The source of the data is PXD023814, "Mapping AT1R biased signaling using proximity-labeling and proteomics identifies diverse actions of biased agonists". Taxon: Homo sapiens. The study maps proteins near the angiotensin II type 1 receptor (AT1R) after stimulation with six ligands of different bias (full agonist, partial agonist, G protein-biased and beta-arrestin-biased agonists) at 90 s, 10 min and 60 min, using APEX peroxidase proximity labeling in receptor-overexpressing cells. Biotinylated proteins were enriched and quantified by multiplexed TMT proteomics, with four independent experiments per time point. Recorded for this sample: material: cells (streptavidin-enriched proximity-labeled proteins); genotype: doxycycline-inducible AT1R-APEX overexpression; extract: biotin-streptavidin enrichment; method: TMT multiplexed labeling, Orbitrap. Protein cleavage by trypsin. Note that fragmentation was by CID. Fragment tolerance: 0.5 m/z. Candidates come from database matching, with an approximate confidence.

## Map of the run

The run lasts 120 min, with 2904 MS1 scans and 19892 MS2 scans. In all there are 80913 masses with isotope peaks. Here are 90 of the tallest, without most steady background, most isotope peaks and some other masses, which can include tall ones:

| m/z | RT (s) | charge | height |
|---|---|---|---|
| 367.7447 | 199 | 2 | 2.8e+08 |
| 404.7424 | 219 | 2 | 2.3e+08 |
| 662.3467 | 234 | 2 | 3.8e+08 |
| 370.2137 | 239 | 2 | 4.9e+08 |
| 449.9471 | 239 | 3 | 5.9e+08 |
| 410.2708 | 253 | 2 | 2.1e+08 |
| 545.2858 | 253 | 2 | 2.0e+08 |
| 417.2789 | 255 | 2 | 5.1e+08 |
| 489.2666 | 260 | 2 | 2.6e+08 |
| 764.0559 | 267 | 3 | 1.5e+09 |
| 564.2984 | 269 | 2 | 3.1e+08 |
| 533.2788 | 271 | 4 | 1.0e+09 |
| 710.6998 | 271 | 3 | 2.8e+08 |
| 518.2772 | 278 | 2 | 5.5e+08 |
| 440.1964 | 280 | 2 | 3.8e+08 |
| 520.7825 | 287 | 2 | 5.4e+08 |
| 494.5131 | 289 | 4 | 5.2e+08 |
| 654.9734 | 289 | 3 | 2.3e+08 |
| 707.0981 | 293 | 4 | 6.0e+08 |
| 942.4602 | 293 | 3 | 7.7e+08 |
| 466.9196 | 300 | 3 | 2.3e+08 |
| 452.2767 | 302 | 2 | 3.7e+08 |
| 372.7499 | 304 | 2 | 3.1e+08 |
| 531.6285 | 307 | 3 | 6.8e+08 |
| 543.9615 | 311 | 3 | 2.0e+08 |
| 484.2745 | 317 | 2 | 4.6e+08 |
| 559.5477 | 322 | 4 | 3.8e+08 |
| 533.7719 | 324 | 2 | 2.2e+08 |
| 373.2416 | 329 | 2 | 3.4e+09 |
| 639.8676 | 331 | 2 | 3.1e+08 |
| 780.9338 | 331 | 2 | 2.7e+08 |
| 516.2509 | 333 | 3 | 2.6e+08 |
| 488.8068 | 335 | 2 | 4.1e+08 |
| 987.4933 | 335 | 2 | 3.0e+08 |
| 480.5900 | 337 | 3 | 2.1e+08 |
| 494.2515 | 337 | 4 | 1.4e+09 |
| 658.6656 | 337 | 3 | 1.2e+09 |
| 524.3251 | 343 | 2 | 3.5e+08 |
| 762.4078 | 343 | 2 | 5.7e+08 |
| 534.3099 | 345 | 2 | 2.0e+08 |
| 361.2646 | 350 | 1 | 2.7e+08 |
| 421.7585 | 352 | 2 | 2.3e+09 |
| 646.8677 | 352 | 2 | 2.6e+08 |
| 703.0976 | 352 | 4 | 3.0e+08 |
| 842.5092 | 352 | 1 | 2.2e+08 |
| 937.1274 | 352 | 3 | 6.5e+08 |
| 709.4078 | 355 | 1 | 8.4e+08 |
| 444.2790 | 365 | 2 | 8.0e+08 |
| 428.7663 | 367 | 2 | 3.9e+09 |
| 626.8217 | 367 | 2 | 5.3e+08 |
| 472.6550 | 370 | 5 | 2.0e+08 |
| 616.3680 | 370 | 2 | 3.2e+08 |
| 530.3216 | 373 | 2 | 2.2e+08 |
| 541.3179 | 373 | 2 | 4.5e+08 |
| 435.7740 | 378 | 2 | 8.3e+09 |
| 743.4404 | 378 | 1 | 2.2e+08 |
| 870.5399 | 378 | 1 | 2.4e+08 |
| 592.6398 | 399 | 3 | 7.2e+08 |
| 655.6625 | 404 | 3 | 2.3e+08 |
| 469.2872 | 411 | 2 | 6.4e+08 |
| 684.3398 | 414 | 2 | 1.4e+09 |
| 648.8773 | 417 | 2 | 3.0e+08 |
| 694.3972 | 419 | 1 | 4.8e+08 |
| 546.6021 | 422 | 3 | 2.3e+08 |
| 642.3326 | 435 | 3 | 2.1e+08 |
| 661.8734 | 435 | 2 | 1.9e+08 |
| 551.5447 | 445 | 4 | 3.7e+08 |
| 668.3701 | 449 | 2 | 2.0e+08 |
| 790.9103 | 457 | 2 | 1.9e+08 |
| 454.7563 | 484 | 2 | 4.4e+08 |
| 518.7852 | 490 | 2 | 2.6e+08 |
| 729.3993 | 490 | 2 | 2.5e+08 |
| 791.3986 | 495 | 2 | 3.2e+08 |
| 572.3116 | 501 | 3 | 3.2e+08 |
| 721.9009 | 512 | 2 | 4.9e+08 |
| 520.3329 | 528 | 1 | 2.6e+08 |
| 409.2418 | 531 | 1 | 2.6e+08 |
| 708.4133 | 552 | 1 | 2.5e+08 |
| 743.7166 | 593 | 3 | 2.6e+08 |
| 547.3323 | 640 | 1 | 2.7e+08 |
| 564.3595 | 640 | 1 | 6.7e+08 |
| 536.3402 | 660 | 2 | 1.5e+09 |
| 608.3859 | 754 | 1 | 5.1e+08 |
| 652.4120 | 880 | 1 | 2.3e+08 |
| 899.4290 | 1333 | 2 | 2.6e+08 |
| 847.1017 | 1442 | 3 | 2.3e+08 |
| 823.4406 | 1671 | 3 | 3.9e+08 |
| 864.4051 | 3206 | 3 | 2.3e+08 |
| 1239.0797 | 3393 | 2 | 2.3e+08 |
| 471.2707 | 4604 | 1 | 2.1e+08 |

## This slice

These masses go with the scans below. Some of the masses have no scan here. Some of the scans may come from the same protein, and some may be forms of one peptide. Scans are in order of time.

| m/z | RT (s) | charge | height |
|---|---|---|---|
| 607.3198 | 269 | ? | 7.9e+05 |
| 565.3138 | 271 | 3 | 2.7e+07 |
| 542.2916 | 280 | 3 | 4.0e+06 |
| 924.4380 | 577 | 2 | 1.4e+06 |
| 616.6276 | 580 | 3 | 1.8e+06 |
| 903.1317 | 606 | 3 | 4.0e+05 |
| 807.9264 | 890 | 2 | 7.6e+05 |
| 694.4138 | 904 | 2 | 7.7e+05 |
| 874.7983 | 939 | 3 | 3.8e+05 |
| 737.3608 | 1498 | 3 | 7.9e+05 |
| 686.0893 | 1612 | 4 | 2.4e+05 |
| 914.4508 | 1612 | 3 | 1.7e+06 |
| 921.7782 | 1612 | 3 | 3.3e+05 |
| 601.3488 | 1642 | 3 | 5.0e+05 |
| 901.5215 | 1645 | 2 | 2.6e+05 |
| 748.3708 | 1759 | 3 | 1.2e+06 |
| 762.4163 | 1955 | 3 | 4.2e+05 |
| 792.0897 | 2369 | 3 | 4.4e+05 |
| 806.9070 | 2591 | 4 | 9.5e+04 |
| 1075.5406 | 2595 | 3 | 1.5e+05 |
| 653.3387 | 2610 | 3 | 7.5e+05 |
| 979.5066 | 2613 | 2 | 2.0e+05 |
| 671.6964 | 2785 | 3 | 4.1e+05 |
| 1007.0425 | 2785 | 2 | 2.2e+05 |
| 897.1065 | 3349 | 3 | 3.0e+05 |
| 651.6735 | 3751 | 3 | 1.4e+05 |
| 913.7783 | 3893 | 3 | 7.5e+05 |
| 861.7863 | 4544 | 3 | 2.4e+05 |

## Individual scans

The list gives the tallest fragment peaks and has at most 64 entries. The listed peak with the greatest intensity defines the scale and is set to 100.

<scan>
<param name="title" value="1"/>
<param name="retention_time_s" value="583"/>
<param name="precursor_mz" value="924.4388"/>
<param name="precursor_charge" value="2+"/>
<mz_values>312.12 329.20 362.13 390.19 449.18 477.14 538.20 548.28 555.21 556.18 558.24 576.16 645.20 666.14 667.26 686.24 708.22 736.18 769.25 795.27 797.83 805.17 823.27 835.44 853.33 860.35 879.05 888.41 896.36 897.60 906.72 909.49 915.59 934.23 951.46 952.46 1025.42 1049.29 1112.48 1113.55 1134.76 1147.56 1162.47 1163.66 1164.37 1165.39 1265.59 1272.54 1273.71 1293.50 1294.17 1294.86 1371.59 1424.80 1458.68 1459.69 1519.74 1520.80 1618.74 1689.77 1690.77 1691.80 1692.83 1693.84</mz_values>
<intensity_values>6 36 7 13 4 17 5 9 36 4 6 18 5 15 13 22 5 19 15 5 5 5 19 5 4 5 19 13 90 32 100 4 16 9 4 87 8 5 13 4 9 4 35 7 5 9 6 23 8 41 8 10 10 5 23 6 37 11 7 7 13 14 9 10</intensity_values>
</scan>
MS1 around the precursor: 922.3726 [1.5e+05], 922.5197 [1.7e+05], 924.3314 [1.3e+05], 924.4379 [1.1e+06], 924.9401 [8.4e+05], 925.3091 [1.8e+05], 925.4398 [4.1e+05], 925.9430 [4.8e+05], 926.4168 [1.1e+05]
Fragment matches:
329.20,y3 +PGR
555.21,y5 +PE
686.24,y6 +M
896.36,y8 +PI
1025.42,y9 +E
1112.48,y10 +S
1272.54,y11 +C[+57.0215]
1371.59,y12 +V
1458.68,y13 +S
390.19,b1 +[+229.1629]-C[+57.0215]
477.14,b2 +S
576.16,b3 +V
736.18,b4 +C[+57.0215]
823.27,b5 +S
952.46,b6 +E
1049.29,b7 +P
1162.47,b8 +I
1293.50,b9 +M
1519.74,b11 +PE
312.12,y3-NH3
538.20,y5-NH3
558.24,b3-H2O
805.17,b5-H2O
934.23,b6-H2O
362.13,a1
449.18,a2
548.28,a3
708.22,a4
795.27,a5
1265.59,a9
915.59,parent-H2O²⁺
556.18,y5+i
1113.55,y10+i
1163.66,b8+i
1273.71,y11+i
1459.69,y13+i
1520.80,b11+i
Candidate peptides:
1. [+229.1629]-C[+57.0215]SVC[+57.0215]SEPIMPEPGR (0.99)

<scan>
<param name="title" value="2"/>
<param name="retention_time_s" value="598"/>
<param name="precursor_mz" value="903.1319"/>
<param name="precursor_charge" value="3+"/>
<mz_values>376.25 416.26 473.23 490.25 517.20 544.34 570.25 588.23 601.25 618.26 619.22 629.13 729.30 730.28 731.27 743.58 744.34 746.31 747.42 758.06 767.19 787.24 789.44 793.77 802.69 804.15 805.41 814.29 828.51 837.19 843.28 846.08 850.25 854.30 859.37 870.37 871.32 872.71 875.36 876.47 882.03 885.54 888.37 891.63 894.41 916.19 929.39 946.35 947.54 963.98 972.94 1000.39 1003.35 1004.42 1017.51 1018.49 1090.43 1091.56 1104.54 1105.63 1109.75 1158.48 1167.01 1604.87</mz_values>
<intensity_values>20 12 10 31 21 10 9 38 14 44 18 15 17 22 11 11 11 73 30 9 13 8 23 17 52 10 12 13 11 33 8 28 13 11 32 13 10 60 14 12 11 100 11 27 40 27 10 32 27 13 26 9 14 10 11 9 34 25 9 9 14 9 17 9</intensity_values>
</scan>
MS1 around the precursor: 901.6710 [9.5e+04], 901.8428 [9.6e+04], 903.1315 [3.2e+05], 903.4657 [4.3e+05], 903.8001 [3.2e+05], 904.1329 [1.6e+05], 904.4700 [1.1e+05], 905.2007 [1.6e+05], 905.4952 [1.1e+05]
Fragment matches:
376.25,y1 +K[+229.1629]
490.25,y2 +N
618.26,y3 +Q
746.31,y4 +Q
859.37,y5 +L
946.35,y6 +S
1017.51,y7 +A
1104.54,y8 +S
588.23,y9²⁺ +A
629.13,b4
730.28,b5 +T
787.24,b6 +G
888.37,b7 +T
1003.35,b8 +D
1090.43,b9 +S
802.69,b14²⁺
846.08,b15²⁺ +S
1109.75,b20²⁺
1167.01,b21²⁺ +N
729.30,y4-NH3
929.39,y6-NH3
1158.48,y9-NH3
870.37,b7-H2O
601.25,y3-NH3 or a4
619.22,y3+i
731.27,b5+i
747.42,y4+i
1004.42,b8+i
1018.49,y7+i
1091.56,b9+i
Candidate peptides:
1. [+229.1629]-TANLTGTDSPETDASASLQQNK[+229.1629] (0.99)

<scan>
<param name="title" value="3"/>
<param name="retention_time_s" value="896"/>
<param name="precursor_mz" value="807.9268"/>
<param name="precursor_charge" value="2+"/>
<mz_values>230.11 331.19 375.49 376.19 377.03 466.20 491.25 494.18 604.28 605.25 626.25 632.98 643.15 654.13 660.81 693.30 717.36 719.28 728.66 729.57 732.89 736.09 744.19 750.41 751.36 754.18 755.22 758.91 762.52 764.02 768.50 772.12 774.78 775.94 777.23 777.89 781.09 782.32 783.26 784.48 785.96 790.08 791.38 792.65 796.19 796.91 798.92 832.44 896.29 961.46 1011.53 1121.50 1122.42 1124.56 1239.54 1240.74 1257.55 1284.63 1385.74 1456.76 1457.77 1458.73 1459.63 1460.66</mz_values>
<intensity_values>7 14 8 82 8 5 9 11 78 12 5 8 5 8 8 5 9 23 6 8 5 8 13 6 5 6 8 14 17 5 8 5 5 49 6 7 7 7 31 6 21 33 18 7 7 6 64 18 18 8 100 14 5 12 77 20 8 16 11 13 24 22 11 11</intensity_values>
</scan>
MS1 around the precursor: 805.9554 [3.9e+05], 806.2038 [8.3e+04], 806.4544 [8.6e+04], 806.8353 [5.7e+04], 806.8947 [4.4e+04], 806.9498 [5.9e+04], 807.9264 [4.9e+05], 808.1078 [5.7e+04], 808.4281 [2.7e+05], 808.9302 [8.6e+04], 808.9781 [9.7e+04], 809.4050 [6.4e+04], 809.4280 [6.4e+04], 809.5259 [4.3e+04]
Fragment matches:
376.19,y1 +K[+229.1629]
491.25,y2 +D
604.28,y3 +L
719.28,y4 +D
832.44,y5 +I
961.46,y6 +E
1121.50,y7 +C[+57.0215]
1284.63,y8 +Y
331.19,b1 +[+229.1629]-T
494.18,b2 +Y
654.13,b3 +C[+57.0215]
783.26,b4 +E
896.29,b5 +I
1011.53,b6 +D
1124.56,b7 +L
1239.54,b8 +D
466.20,a2
626.25,a3
755.22,a4
798.92,parent-H2O²⁺
377.03,y1+i
605.25,y3+i
1122.42,y7+i
1240.74,b8+i
Candidate peptides:
1. [+229.1629]-TYC[+57.0215]EIDLDK[+229.1629] (0.99)

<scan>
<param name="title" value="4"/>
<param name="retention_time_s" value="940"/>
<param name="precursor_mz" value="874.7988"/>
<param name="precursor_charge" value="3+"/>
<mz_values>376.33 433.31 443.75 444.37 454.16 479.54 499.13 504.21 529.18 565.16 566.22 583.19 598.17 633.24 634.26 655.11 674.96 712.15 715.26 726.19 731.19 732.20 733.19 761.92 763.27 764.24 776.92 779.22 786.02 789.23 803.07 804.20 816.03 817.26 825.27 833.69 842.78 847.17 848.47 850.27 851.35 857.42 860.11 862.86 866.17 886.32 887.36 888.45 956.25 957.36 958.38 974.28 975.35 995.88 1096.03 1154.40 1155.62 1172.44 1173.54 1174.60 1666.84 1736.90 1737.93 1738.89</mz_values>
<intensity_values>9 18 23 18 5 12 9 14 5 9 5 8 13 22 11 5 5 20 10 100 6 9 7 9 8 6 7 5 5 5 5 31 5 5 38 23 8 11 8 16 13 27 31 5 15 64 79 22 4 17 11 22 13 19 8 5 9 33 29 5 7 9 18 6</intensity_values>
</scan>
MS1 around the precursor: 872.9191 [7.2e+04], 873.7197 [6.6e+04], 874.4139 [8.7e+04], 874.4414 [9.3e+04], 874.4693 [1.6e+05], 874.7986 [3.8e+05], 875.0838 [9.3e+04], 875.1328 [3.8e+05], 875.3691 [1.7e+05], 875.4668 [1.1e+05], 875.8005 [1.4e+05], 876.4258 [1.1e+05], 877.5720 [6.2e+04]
Fragment matches:
376.33,y1 +K[+229.1629]
433.31,y2 +G
504.21,y3 +A
633.24,y4 +E
732.20,y5 +V
789.23,y6 +G
886.32,y7 +P
443.75,y7²⁺
957.36,y8 +A
479.54,y8²⁺
726.19,y13²⁺
825.27,y15²⁺ +PT
731.19,b6
887.36,b8 +GV
974.28,b9 +S
1172.44,b11 +PT
833.69,b16²⁺
1736.90,b17 +A
1096.03,b22²⁺
715.26,y5-NH3
816.03,y15-H2O²⁺
598.17,b5-H2O
956.25,b9-H2O
1154.40,b11-H2O
674.96,b13-H2O²⁺
860.11,b17-H2O²⁺
634.26,y4+i
888.45,b8+i
958.38,y8+i
975.35,b9+i
1173.54,b11+i
Candidate peptides:
1. [+229.1629]-SQGGGDGVSPTPPEGLAPGVEAGK[+229.1629] (0.99)

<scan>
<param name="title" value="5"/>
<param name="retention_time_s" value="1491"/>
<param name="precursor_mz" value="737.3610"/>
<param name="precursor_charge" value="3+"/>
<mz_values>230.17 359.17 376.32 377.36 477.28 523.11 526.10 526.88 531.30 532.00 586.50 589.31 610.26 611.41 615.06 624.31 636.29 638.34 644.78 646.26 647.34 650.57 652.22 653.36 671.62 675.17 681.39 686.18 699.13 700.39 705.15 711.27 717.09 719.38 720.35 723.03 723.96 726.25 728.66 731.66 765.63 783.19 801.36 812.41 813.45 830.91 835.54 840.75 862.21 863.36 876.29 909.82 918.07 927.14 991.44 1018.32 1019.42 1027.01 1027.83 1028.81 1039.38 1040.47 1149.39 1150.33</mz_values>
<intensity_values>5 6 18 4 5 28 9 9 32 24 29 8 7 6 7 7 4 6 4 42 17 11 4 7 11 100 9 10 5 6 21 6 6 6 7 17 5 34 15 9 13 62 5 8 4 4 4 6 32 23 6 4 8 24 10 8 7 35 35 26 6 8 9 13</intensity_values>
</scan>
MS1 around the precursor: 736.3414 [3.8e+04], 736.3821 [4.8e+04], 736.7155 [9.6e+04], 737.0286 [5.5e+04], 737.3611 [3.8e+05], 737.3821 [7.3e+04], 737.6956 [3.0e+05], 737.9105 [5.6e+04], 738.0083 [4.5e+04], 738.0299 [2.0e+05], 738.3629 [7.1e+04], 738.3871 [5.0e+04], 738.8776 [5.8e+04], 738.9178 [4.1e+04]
Fragment matches:
376.32,y1 +K[+229.1629]
523.11,y2 +F
610.26,y3 +S
681.39,y4 +A
812.41,y5 +M
1039.38,y7 +QV
624.31,y9²⁺ +AD[+21.9819]
675.17,y10²⁺ +T
783.19,y12²⁺ +TD
531.30,b3 +[+229.1629]-ETA
646.26,b4 +D
862.21,b6 +TD
586.50,b9²⁺ +TAD[+21.9819]
650.57,b10²⁺ +Q
765.63,b12²⁺ +VM
731.66,parent-H2O³⁺
377.36,y1+i
647.34,b4+i
813.45,y5+i
863.36,b6+i
Candidate peptides:
1. [+229.1629]-ETADTDTADQVMASFK[+229.1629] + a sodium ion in place of a proton (+21.982 Da) (site open) (0.90)

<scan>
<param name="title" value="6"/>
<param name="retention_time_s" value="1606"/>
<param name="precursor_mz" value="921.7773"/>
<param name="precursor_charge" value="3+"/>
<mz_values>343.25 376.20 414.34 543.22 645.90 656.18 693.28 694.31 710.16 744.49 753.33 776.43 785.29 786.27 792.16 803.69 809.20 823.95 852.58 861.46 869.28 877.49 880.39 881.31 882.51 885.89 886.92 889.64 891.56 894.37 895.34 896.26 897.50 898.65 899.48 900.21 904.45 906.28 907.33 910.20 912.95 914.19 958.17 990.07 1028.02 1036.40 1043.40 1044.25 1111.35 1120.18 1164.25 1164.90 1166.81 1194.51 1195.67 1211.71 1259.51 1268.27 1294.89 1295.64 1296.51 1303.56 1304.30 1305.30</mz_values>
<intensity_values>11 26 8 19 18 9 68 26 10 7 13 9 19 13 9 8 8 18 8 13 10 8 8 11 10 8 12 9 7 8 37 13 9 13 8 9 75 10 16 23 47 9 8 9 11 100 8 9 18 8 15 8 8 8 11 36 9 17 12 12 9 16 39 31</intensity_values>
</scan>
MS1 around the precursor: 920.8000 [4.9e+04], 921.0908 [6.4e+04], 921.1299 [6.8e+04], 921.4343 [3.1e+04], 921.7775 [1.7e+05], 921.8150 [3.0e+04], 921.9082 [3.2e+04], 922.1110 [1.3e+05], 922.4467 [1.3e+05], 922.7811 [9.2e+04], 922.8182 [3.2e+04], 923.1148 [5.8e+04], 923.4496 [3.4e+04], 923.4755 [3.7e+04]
Fragment matches: no ion series assigned
Candidate peptides: no peptide assigned

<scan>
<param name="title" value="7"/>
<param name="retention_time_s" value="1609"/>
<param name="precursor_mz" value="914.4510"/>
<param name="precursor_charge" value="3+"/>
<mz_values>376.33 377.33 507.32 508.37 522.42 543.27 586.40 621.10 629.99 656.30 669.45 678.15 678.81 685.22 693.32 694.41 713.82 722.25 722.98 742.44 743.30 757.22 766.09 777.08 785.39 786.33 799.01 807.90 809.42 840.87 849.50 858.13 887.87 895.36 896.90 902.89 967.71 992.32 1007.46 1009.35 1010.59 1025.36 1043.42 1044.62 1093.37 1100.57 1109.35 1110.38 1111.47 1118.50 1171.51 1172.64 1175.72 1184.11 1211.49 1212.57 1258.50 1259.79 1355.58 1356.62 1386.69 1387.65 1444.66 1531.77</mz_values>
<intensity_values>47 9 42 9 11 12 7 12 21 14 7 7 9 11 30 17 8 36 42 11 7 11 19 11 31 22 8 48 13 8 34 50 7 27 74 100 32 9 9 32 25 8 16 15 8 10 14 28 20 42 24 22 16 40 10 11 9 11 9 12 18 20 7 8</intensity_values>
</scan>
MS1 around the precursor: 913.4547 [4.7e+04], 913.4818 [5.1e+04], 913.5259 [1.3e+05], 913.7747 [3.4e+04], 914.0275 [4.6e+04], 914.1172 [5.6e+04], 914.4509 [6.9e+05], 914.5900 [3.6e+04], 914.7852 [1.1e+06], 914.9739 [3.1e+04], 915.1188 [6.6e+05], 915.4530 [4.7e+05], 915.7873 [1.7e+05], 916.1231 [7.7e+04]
Fragment matches:
376.33,y1 +K[+229.1629]
507.32,y2 +M
693.32,y3 +W
895.36,y5 +SD
1009.35,y6 +N
1110.38,y7 +T
1211.49,y8 +T
1355.58,y10 +GS
678.81,y10²⁺
742.44,y11²⁺ +Q
543.27,b3 +[+229.1629]-IAE
656.30,b4 +L
785.39,b5 +E
1171.51,b8 +EEQ
586.40,b8²⁺
1258.50,b9 +S
1386.69,b10 +Q
722.25,b11²⁺ +G
766.09,b12²⁺ +S
967.71,b16²⁺
1118.50,b18²⁺ +DW
992.32,y6-NH3
1093.37,y7-NH3
669.45,y10-H2O²⁺
840.87,y13-H2O²⁺
858.13,b14-H2O²⁺
1043.42,b7 or y16²⁺
377.33,y1+i
508.37,y2+i
694.41,y3+i
1111.47,y7+i
Candidate peptides:
1. [+229.1629]-IAELEEEQSQGSTTNSDWMK[+229.1629] (0.99)

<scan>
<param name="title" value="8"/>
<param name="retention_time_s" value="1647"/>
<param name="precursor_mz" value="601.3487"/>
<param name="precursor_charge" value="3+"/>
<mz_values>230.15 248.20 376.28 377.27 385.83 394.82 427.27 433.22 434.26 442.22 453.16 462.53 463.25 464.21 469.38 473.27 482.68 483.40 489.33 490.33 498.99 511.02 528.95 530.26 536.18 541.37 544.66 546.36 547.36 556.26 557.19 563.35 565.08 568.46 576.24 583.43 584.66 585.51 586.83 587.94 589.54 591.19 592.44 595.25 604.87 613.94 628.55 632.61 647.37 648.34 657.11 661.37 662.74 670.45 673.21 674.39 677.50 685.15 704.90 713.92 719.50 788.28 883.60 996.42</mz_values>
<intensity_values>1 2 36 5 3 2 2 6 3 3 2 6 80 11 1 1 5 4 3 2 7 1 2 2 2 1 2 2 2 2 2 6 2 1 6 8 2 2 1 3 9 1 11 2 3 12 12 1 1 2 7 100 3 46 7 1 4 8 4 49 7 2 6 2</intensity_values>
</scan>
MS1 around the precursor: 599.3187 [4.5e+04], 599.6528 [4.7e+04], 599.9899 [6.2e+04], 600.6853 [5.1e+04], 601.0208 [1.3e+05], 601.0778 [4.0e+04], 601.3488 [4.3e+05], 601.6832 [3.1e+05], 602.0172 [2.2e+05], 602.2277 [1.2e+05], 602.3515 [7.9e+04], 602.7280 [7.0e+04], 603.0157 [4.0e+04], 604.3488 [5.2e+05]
Fragment matches:
376.28,y1 +K[+229.1629]
463.25,y2 +S
576.24,y3 +I
677.50,y4 +T
673.21,b4
883.60,b6 +PL
442.22,b6²⁺
996.42,b7 +L
563.35,b8²⁺ +E
613.94,b9²⁺ +T
670.45,b10²⁺ +I
713.92,b11²⁺ +S
433.22,b6-H2O²⁺
604.87,b9-H2O²⁺
661.37,b10-H2O²⁺
704.90,b11-H2O²⁺
377.27,y1+i
464.21,y2+i
674.39,b4+i
Candidate peptides:
1. [+229.1629]-DEQAPLLETISK[+229.1629] (0.99)

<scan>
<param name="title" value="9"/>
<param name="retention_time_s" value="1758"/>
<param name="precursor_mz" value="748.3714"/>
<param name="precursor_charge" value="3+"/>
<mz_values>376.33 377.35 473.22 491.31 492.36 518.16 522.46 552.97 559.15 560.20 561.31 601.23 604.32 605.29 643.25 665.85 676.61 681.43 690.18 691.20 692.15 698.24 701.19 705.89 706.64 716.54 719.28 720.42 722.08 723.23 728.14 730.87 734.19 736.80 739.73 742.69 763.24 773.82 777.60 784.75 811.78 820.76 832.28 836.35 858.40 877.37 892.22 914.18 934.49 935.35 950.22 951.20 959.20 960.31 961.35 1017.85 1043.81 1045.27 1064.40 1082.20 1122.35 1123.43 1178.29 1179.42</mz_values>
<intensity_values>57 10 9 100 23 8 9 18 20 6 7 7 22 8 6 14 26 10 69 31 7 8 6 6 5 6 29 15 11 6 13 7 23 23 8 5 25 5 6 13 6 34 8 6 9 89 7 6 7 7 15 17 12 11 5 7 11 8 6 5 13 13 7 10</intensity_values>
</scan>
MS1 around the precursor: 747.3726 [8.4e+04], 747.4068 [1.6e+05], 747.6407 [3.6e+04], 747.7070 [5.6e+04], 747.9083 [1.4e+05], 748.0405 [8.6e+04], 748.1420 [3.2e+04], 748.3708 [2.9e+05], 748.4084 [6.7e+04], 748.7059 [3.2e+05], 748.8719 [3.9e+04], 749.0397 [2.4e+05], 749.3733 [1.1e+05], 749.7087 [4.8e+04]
Compared with scan 3, the neutral mass is about 628.25 Da heavier. Recurring here: scan 3's y1, y2, y3, y4 and y5. Moved by the same mass: scan 3's b1 to 959.20 (b7 here), b2 to 1122.35 (b8 here).
Fragment matches:
376.33,y1 +K[+229.1629]
491.31,y2 +D
604.32,y3 +L
719.28,y4 +D
832.28,y5 +I
561.31,y7²⁺ +C[+57.0215]E
950.22,y14²⁺
559.15,b3 +[+229.1629]-DDV
690.18,b4 +M
858.40,b6 +PA
959.20,b7 +T
1122.35,b8 +Y
763.24,b11²⁺ +C[+57.0215]EI
820.76,b12²⁺ +D
877.37,b13²⁺ +L
934.49,b14²⁺ +D
473.22,y2-H2O
701.19,y4-H2O
377.35,y1+i
492.36,y2+i
560.20,b3+i
605.29,y3+i
691.20,b4+i
720.42,y4+i
Candidate peptides:
1. [+229.1629]-DDVMPATYC[+57.0215]EIDLDK[+229.1629] (0.99)

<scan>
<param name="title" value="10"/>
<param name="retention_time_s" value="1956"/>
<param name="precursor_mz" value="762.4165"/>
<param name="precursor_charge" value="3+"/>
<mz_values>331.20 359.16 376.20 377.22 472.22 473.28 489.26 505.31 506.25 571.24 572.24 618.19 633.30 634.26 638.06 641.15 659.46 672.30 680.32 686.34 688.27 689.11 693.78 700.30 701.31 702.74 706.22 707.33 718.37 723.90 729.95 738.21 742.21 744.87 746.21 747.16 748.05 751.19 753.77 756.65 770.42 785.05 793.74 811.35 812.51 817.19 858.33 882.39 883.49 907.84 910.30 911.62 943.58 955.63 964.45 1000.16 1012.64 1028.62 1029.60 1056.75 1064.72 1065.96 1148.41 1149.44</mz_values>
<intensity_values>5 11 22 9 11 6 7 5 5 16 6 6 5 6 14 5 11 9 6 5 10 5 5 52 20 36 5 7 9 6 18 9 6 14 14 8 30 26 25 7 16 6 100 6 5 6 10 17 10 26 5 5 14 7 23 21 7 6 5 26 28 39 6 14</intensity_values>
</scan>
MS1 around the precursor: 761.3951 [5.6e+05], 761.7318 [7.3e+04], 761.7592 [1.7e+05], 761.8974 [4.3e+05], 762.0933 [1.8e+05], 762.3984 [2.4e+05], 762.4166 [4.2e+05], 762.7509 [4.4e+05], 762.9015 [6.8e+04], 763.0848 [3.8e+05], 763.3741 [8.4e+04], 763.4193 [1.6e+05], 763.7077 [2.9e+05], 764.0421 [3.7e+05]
Fragment matches:
811.35,y7
882.39,y8 +A
638.06,y12²⁺
688.27,y13²⁺ +T
744.87,y14²⁺ +L
793.74,y15²⁺ +P
858.33,y16²⁺ +E
964.45,y18²⁺ +LV
359.16,b1 +[+229.1629]-E
571.24,b3 +LV
700.30,b4 +E
910.30,b6 +PL
702.74,b11²⁺
738.21,b12²⁺ +A
331.20,a1
672.30,a4
472.22,y4 or b2
907.84,y17²⁺ or b15²⁺
572.24,b3+i
701.31,b4+i
883.49,y8+i
Candidate peptides:
1. [+229.1629]-ELVEPLTPSGEAPNQALLR + a sodium ion in place of a proton (+21.982 Da) (site open) (0.90)

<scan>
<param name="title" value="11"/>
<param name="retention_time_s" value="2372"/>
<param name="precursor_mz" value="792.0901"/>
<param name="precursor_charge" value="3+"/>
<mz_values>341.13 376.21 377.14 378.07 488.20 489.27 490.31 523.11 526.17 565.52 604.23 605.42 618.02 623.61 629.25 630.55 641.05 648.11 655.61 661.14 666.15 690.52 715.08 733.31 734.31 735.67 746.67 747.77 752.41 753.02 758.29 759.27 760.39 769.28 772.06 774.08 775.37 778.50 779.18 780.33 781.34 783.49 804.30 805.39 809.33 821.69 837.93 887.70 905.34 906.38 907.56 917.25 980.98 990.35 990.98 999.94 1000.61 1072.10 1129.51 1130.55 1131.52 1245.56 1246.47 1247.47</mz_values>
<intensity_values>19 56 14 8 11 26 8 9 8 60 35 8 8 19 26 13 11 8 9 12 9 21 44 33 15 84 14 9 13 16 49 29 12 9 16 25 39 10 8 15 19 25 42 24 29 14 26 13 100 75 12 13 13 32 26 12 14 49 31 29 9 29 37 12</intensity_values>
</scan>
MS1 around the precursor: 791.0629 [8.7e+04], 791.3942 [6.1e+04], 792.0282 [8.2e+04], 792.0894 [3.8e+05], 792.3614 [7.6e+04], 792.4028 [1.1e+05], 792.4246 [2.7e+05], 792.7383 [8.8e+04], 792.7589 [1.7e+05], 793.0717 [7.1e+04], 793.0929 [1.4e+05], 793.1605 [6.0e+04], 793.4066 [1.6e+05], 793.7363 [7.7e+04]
Fragment matches:
376.21,y1 +K[+229.1629]
489.27,y2 +L
604.23,y3 +D
733.31,y4 +E
804.30,y5 +A
1129.51,y8 +PDI
565.52,y8²⁺
735.67,y11²⁺ +PDQ
809.33,y12²⁺ +F
758.29,b5
905.34,b6 +F
1245.56,b9 +PDQ
999.94,b16²⁺
990.98,b16-H2O²⁺
488.20,a3
629.25,b4 or y9²⁺
377.14,y1+i
490.31,y2+i
605.42,y3+i
734.31,y4+i
759.27,b5+i
805.39,y5+i
Candidate peptides:
1. [+229.1629]-SQALEFPDQPDIAEDLK[+229.1629] (0.99)

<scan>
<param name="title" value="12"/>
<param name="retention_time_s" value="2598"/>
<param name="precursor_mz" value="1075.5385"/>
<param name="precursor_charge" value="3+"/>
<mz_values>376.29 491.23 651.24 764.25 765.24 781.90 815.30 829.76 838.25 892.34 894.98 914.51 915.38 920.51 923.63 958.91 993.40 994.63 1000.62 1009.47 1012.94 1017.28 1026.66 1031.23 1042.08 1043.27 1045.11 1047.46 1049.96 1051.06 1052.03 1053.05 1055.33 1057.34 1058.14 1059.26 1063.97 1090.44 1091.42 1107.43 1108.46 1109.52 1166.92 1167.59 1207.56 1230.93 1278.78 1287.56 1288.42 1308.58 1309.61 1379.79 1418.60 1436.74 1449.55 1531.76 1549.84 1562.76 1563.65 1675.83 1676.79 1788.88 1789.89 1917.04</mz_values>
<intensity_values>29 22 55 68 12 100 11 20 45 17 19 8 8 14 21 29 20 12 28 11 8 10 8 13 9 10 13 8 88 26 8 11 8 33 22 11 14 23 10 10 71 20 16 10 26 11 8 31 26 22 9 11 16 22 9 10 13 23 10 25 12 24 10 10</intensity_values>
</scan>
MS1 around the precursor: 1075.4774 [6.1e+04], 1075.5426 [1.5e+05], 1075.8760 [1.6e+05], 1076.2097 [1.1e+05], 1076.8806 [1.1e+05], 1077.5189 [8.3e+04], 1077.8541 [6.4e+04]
Fragment matches:
376.29,y1 +K[+229.1629]
491.23,y2 +D
651.24,y3 +C[+57.0215]
764.25,y4 +L
892.34,y5 +Q
993.40,y6 +T
1108.46,y7 +D
1207.56,y8 +V
1308.58,y9 +T
1379.79,y10 +A
1436.74,y11 +G
1549.84,y12 +L
920.51,b6
1562.76,b12
781.90,b12²⁺
1675.83,b13 +I
838.25,b13²⁺
1788.88,b14 +L
894.98,b14²⁺
923.63,b15²⁺ +G
1917.04,b16 +A
958.91,b16²⁺
1009.47,b17²⁺ +T
1166.92,b20²⁺ +VDT
1230.93,b21²⁺ +Q
1287.56,b22²⁺ +L
1090.44,y7-H2O
1418.60,y11-H2O
914.51,b15-H2O²⁺
1000.62,b17-H2O²⁺
1049.96,b18-H2O²⁺
1449.55,b11 or y24²⁺
765.24,y4+i
1091.42,y7-H2O+i
1109.52,y7+i
1309.61,y9+i
1563.65,b12+i
1676.79,b13+i
1789.89,b14+i
Candidate peptides:
1. [+229.1629]-PETSFEENDGNIILGATVDTQLC[+57.0215]DK[+229.1629] (0.99)

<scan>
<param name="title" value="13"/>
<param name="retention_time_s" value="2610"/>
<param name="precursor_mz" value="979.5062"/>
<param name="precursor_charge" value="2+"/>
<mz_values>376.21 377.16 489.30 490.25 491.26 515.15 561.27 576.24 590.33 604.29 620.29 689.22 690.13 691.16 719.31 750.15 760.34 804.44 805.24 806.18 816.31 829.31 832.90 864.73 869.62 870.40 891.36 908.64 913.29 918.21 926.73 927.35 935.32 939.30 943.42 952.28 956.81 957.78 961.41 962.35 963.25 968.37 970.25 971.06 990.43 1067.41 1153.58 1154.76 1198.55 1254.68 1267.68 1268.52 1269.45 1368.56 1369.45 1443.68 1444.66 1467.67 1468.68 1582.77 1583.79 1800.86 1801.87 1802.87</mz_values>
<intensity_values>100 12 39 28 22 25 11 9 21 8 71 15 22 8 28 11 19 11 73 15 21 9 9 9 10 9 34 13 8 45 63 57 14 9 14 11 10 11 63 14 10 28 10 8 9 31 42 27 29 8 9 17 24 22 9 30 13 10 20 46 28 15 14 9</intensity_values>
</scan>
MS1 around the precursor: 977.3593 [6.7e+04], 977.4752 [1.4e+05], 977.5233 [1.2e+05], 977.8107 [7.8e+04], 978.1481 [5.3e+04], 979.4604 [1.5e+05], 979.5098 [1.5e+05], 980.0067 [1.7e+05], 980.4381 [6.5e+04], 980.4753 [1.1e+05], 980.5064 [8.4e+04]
Fragment matches:
376.21,y1 +K[+229.1629]
491.26,y2 +D
590.33,y3 +V
760.34,y5 +AV
891.36,y6 +M
990.43,y7 +V
1153.58,y8 +Y
1268.52,y9 +D
1468.68,y11 +AE
561.27,b3 +[+229.1629]-MEA
690.13,b4 +E
805.24,b5 +D
968.37,b6 +Y
1067.41,b7 +V
1198.55,b8 +M
1269.45,b9 +A
1368.56,b10 +V
1467.67,b11 +V
1582.77,b12 +D
970.25,parent-H2O²⁺
377.16,y1+i
691.16,b4+i
806.18,b5+i
1154.76,y8+i
1369.45,b10+i
1583.79,b12+i
Candidate peptides:
1. [+229.1629]-MEAEDYVMAVVDK[+229.1629] (0.99)

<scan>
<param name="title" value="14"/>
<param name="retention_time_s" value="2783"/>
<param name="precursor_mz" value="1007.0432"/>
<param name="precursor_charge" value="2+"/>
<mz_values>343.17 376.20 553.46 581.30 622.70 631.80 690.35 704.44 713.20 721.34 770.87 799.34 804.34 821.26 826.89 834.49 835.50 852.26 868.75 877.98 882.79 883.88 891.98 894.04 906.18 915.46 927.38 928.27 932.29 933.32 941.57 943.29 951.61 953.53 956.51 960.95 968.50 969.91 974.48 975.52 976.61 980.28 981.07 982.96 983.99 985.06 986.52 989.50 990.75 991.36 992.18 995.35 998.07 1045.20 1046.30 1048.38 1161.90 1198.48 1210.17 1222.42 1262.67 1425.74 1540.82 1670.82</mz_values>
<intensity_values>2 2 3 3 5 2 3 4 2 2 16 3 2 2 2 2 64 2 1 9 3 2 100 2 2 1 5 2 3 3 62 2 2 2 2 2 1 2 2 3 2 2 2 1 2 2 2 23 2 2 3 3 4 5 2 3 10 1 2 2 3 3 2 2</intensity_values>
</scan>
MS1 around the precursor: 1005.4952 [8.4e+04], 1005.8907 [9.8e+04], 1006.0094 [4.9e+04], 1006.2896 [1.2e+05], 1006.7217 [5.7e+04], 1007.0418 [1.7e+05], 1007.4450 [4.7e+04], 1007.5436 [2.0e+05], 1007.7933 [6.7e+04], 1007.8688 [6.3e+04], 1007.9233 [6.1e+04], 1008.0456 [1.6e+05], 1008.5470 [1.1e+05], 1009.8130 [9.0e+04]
Fragment matches:
1670.82,y14
343.17,b1 +[+229.1629]-I
553.46,b3 +PI
690.35,b4 +H
804.34,b5 +N
933.32,b6 +E
1048.38,b7 +D
1161.90,b8 +I
1262.67,b9 +T
1425.74,b10 +Y
1540.82,b11 +D
770.87,b11²⁺
835.50,b12²⁺ +E
891.98,b13²⁺ +L
941.57,b14²⁺ +V
998.07,parent-H2O²⁺
Candidate peptides:
1. [+229.1629]-IPIHNEDITYDELVL (0.99)

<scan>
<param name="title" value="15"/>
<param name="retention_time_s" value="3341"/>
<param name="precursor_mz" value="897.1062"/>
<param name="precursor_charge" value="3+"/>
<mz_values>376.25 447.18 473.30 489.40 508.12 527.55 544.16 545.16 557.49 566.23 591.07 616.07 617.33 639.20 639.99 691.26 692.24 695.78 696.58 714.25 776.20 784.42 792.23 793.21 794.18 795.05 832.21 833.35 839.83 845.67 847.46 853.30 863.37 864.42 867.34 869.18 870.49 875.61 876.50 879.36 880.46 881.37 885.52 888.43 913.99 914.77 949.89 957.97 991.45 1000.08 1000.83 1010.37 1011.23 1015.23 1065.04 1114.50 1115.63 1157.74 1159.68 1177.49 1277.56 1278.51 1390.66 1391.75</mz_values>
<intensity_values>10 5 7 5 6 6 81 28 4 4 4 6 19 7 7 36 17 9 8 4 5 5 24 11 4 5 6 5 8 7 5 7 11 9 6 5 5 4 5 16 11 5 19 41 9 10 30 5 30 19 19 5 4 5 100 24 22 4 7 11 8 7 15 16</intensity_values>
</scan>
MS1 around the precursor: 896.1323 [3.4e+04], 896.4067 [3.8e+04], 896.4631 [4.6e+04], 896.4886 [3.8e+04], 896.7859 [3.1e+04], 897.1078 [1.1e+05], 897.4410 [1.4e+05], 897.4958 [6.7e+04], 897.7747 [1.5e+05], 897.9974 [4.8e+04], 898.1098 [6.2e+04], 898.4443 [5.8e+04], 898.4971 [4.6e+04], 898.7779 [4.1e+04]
Fragment matches:
447.18,y4
544.16,y5 +P
691.26,y6 +F
792.23,y7 +T
863.37,y8 +A
1010.37,y9 +F
714.25,b4
1114.50,b8
1277.56,b9 +Y
1390.66,b10 +I
695.78,b10²⁺
913.99,b13²⁺ +C[+57.0215]EF
949.89,b14²⁺ +A
1000.08,b15²⁺ +T
991.45,b15-H2O²⁺
545.16,y5+i
692.24,y6+i
793.21,y7+i
1115.63,b8+i
1278.51,b9+i
1391.75,b10+i
Candidate peptides:
1. [+229.1629]-LELEDEGVYIC[+57.0215]EFATFPTGNR (0.99)

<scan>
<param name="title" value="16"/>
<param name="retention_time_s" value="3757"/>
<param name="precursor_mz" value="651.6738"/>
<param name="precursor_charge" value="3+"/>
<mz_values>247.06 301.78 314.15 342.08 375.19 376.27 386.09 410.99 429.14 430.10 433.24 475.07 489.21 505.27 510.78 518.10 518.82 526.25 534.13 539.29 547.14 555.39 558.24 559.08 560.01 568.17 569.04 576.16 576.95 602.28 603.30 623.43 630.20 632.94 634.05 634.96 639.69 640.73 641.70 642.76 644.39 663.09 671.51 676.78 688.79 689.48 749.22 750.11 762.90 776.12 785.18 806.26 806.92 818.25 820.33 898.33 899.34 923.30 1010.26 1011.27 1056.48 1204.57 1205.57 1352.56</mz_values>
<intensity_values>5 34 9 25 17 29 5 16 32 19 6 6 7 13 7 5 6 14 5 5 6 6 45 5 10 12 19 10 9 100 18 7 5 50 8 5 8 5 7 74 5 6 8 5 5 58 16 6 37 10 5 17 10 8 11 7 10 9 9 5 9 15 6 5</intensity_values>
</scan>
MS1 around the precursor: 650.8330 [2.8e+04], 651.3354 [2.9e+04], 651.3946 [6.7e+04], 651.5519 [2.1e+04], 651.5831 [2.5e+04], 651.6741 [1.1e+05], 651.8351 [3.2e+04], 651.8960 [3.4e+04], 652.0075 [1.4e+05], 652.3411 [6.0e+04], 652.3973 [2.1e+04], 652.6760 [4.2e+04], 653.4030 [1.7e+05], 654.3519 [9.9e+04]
Fragment matches:
376.27,y1 +K[+229.1629]
505.27,y2 +E
602.28,y3 +P
301.78,y3²⁺
375.19,y4²⁺ +F
820.33,y5 +A
510.78,y7²⁺ +TV
568.17,y8²⁺ +D
632.94,y9²⁺ +E
689.48,y10²⁺ +I
762.90,y11²⁺ +F
806.26,y12²⁺ +S
342.08,b3 +[+42.0106]-ADL
429.14,b4 +S
576.16,b5 +F
818.25,b7 +IE
1204.57,b11
314.15,a3
410.99,y5²⁺ or b4-H2O
558.24,b5-H2O or b10-H2O²⁺
603.30,y3+i
1205.57,b11+i
Candidate peptides:
1. [+42.0106]-ADLSFIEDTVAFPEK[+229.1629] (0.99)

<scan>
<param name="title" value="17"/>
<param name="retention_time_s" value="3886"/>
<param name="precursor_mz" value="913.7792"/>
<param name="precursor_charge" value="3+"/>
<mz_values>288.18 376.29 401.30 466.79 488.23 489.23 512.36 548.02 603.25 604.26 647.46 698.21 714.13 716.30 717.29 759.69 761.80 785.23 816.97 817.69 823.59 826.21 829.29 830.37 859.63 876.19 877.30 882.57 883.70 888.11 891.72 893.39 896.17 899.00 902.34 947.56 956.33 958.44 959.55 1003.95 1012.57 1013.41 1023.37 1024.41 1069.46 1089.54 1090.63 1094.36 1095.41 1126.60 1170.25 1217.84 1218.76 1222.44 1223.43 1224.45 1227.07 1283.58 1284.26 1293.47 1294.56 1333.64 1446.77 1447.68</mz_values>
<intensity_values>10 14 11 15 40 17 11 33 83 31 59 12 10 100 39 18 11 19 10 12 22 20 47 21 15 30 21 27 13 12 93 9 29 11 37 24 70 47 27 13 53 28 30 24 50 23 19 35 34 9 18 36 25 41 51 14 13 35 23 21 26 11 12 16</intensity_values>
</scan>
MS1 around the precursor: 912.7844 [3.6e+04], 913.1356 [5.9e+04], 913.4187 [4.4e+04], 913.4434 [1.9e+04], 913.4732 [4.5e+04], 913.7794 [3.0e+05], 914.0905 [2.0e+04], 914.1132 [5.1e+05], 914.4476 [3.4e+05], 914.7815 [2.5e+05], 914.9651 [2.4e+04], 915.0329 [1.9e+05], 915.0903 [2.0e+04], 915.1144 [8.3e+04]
Fragment matches:
288.18,y2 +IR
401.30,y3 +L
488.23,y4 +S
603.25,y5 +D
829.29,y7 +IL
958.44,y8 +E
1089.54,y9 +M
759.69,y13²⁺
823.59,y14²⁺ +Q
876.19,b5
1023.37,b6 +F
1094.36,b7 +A
1222.44,b8 +Q
1293.47,b9 +A
761.80,b11²⁺ +ND
826.21,b12²⁺ +Q
891.72,b13²⁺ +M
956.33,b14²⁺ +E
1069.46,b16²⁺ +IL
1126.60,b17²⁺ +D
1170.25,b18²⁺ +S
1283.58,b20²⁺ +LI
816.97,b12-H2O²⁺
698.21,b4-H2O or y6-H2O
716.30,y6 or b4
1012.57,y17²⁺ or b15²⁺
489.23,y4+i
604.26,y5+i
830.37,y7+i
877.30,b5+i
959.55,y8+i
1024.41,b6+i
1090.63,y9+i
Candidate peptides:
1. [+229.1629]-ELDEC[+57.0215]FAQANDQMEILDSLIR (0.99)

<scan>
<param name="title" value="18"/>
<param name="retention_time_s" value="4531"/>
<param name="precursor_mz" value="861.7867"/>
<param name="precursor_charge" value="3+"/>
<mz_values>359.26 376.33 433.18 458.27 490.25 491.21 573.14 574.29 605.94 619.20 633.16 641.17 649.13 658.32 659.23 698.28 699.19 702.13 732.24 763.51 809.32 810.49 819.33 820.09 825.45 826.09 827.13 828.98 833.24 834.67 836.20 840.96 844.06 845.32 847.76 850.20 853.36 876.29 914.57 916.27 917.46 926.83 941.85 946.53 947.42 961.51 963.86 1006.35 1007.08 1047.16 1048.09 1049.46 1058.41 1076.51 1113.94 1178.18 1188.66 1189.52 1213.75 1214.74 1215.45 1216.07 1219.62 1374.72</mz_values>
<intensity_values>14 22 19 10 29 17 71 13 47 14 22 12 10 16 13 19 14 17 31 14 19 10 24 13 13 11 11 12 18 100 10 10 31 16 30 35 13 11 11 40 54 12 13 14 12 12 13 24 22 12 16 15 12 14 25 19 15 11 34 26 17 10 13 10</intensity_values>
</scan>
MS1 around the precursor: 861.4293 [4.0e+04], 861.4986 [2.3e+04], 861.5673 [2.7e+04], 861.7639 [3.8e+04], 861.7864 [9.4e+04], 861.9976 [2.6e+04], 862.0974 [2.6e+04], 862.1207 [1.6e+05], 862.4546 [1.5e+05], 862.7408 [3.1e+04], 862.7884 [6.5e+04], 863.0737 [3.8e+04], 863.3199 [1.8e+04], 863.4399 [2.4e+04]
Fragment matches:
433.18,y2 +GK[+229.1629]
490.25,y3 +G
619.20,y4 +E
732.24,y5 +L
833.24,y6 +T
946.53,y7 +I
605.94,y9²⁺ +LE[+21.9819]
763.51,y12²⁺ +LSD
834.67,y14²⁺ +AA
941.85,y16²⁺ +VD
1006.35,y17²⁺ +E
458.27,b2 +[+229.1629]-EV
573.14,b3 +D
702.13,b4 +E
916.27,b6 +VD
1058.41,b8 +AA
819.33,b13²⁺
917.46,b15-H2O²⁺
574.29,b3+i
Candidate peptides:
1. [+229.1629]-EVDEVDAALSDLEITLEGGK[+229.1629] and a sodium ion in place of a proton (+21.982 Da), position not fixed by the fragments (0.90)

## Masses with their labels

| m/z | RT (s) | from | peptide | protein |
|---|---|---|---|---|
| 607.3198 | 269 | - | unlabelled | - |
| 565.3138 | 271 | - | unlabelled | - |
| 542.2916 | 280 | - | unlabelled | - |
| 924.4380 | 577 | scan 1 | [+229.1629]-C[+57.0215]SVC[+57.0215]SEPIMPEPGR | ZYX |
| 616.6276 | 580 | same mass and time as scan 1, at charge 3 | [+229.1629]-C[+57.0215]SVC[+57.0215]SEPIMPEPGR | ZYX |
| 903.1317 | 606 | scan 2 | [+229.1629]-TANLTGTDSPETDASASLQQNK[+229.1629] | PARD3B |
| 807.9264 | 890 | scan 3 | [+229.1629]-TYC[+57.0215]EIDLDK[+229.1629] | TM9SF3 |
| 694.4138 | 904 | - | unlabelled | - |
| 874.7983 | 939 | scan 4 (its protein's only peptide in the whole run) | [+229.1629]-SQGGGDGVSPTPPEGLAPGVEAGK[+229.1629] | ABR (rests on one peptide) |
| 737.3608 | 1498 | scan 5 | [+229.1629]-ETADTDTADQVMASFK[+229.1629] and a sodium ion in place of a proton (+21.982 Da), position not fixed by the fragments | ACTN1 |
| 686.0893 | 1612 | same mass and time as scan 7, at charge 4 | [+229.1629]-IAELEEEQSQGSTTNSDWMK[+229.1629] | MAP1B |
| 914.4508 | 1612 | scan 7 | [+229.1629]-IAELEEEQSQGSTTNSDWMK[+229.1629] | MAP1B |
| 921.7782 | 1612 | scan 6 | unlabelled | - |
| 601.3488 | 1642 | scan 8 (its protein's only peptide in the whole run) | [+229.1629]-DEQAPLLETISK[+229.1629] | ERICH5 (rests on one peptide) |
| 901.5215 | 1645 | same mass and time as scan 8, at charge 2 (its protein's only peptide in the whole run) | [+229.1629]-DEQAPLLETISK[+229.1629] | ERICH5 (rests on one peptide) |
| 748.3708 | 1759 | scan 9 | [+229.1629]-DDVMPATYC[+57.0215]EIDLDK[+229.1629] | TM9SF3 |
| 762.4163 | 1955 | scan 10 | [+229.1629]-ELVEPLTPSGEAPNQALLR + a sodium ion in place of a proton (+21.982 Da) (site open) | EGFR |
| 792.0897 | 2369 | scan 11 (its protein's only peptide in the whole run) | [+229.1629]-SQALEFPDQPDIAEDLK[+229.1629] | CAMKK2 (rests on one peptide) |
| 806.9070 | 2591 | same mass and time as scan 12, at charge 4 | [+229.1629]-PETSFEENDGNIILGATVDTQLC[+57.0215]DK[+229.1629] | PPFIBP1 |
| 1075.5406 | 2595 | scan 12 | [+229.1629]-PETSFEENDGNIILGATVDTQLC[+57.0215]DK[+229.1629] | PPFIBP1 |
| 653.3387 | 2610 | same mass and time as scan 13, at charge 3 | [+229.1629]-MEAEDYVMAVVDK[+229.1629] | MAP1B |
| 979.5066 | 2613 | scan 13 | [+229.1629]-MEAEDYVMAVVDK[+229.1629] | MAP1B |
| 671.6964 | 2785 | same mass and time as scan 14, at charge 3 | [+229.1629]-IPIHNEDITYDELVL | TFG |
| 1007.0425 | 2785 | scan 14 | [+229.1629]-IPIHNEDITYDELVL | TFG |
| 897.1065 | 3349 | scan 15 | [+229.1629]-LELEDEGVYIC[+57.0215]EFATFPTGNR | NECTIN1 |
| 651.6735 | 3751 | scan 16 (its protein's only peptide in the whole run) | [+42.0106]-ADLSFIEDTVAFPEK[+229.1629] | CA8 (rests on one peptide) |
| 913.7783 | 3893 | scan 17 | [+229.1629]-ELDEC[+57.0215]FAQANDQMEILDSLIR | DSP |
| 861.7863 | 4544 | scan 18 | [+229.1629]-EVDEVDAALSDLEITLEGGK[+229.1629] with a sodium ion in place of a proton (+21.982 Da) (unlocalised) | FERMT2 |

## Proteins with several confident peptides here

- Scans 3 and 9: 2 peptides of Transmembrane 9 superfamily member 3 (TM9SF3, Q9HD45). These scans cover residues 100-114 of its 589 residues.
- Scans 7 and 13: 2 peptides of Microtubule-associated protein 1B (MAP1B, P46821). These scans cover residues 328-347 and 1039-1051 of its 2468 residues.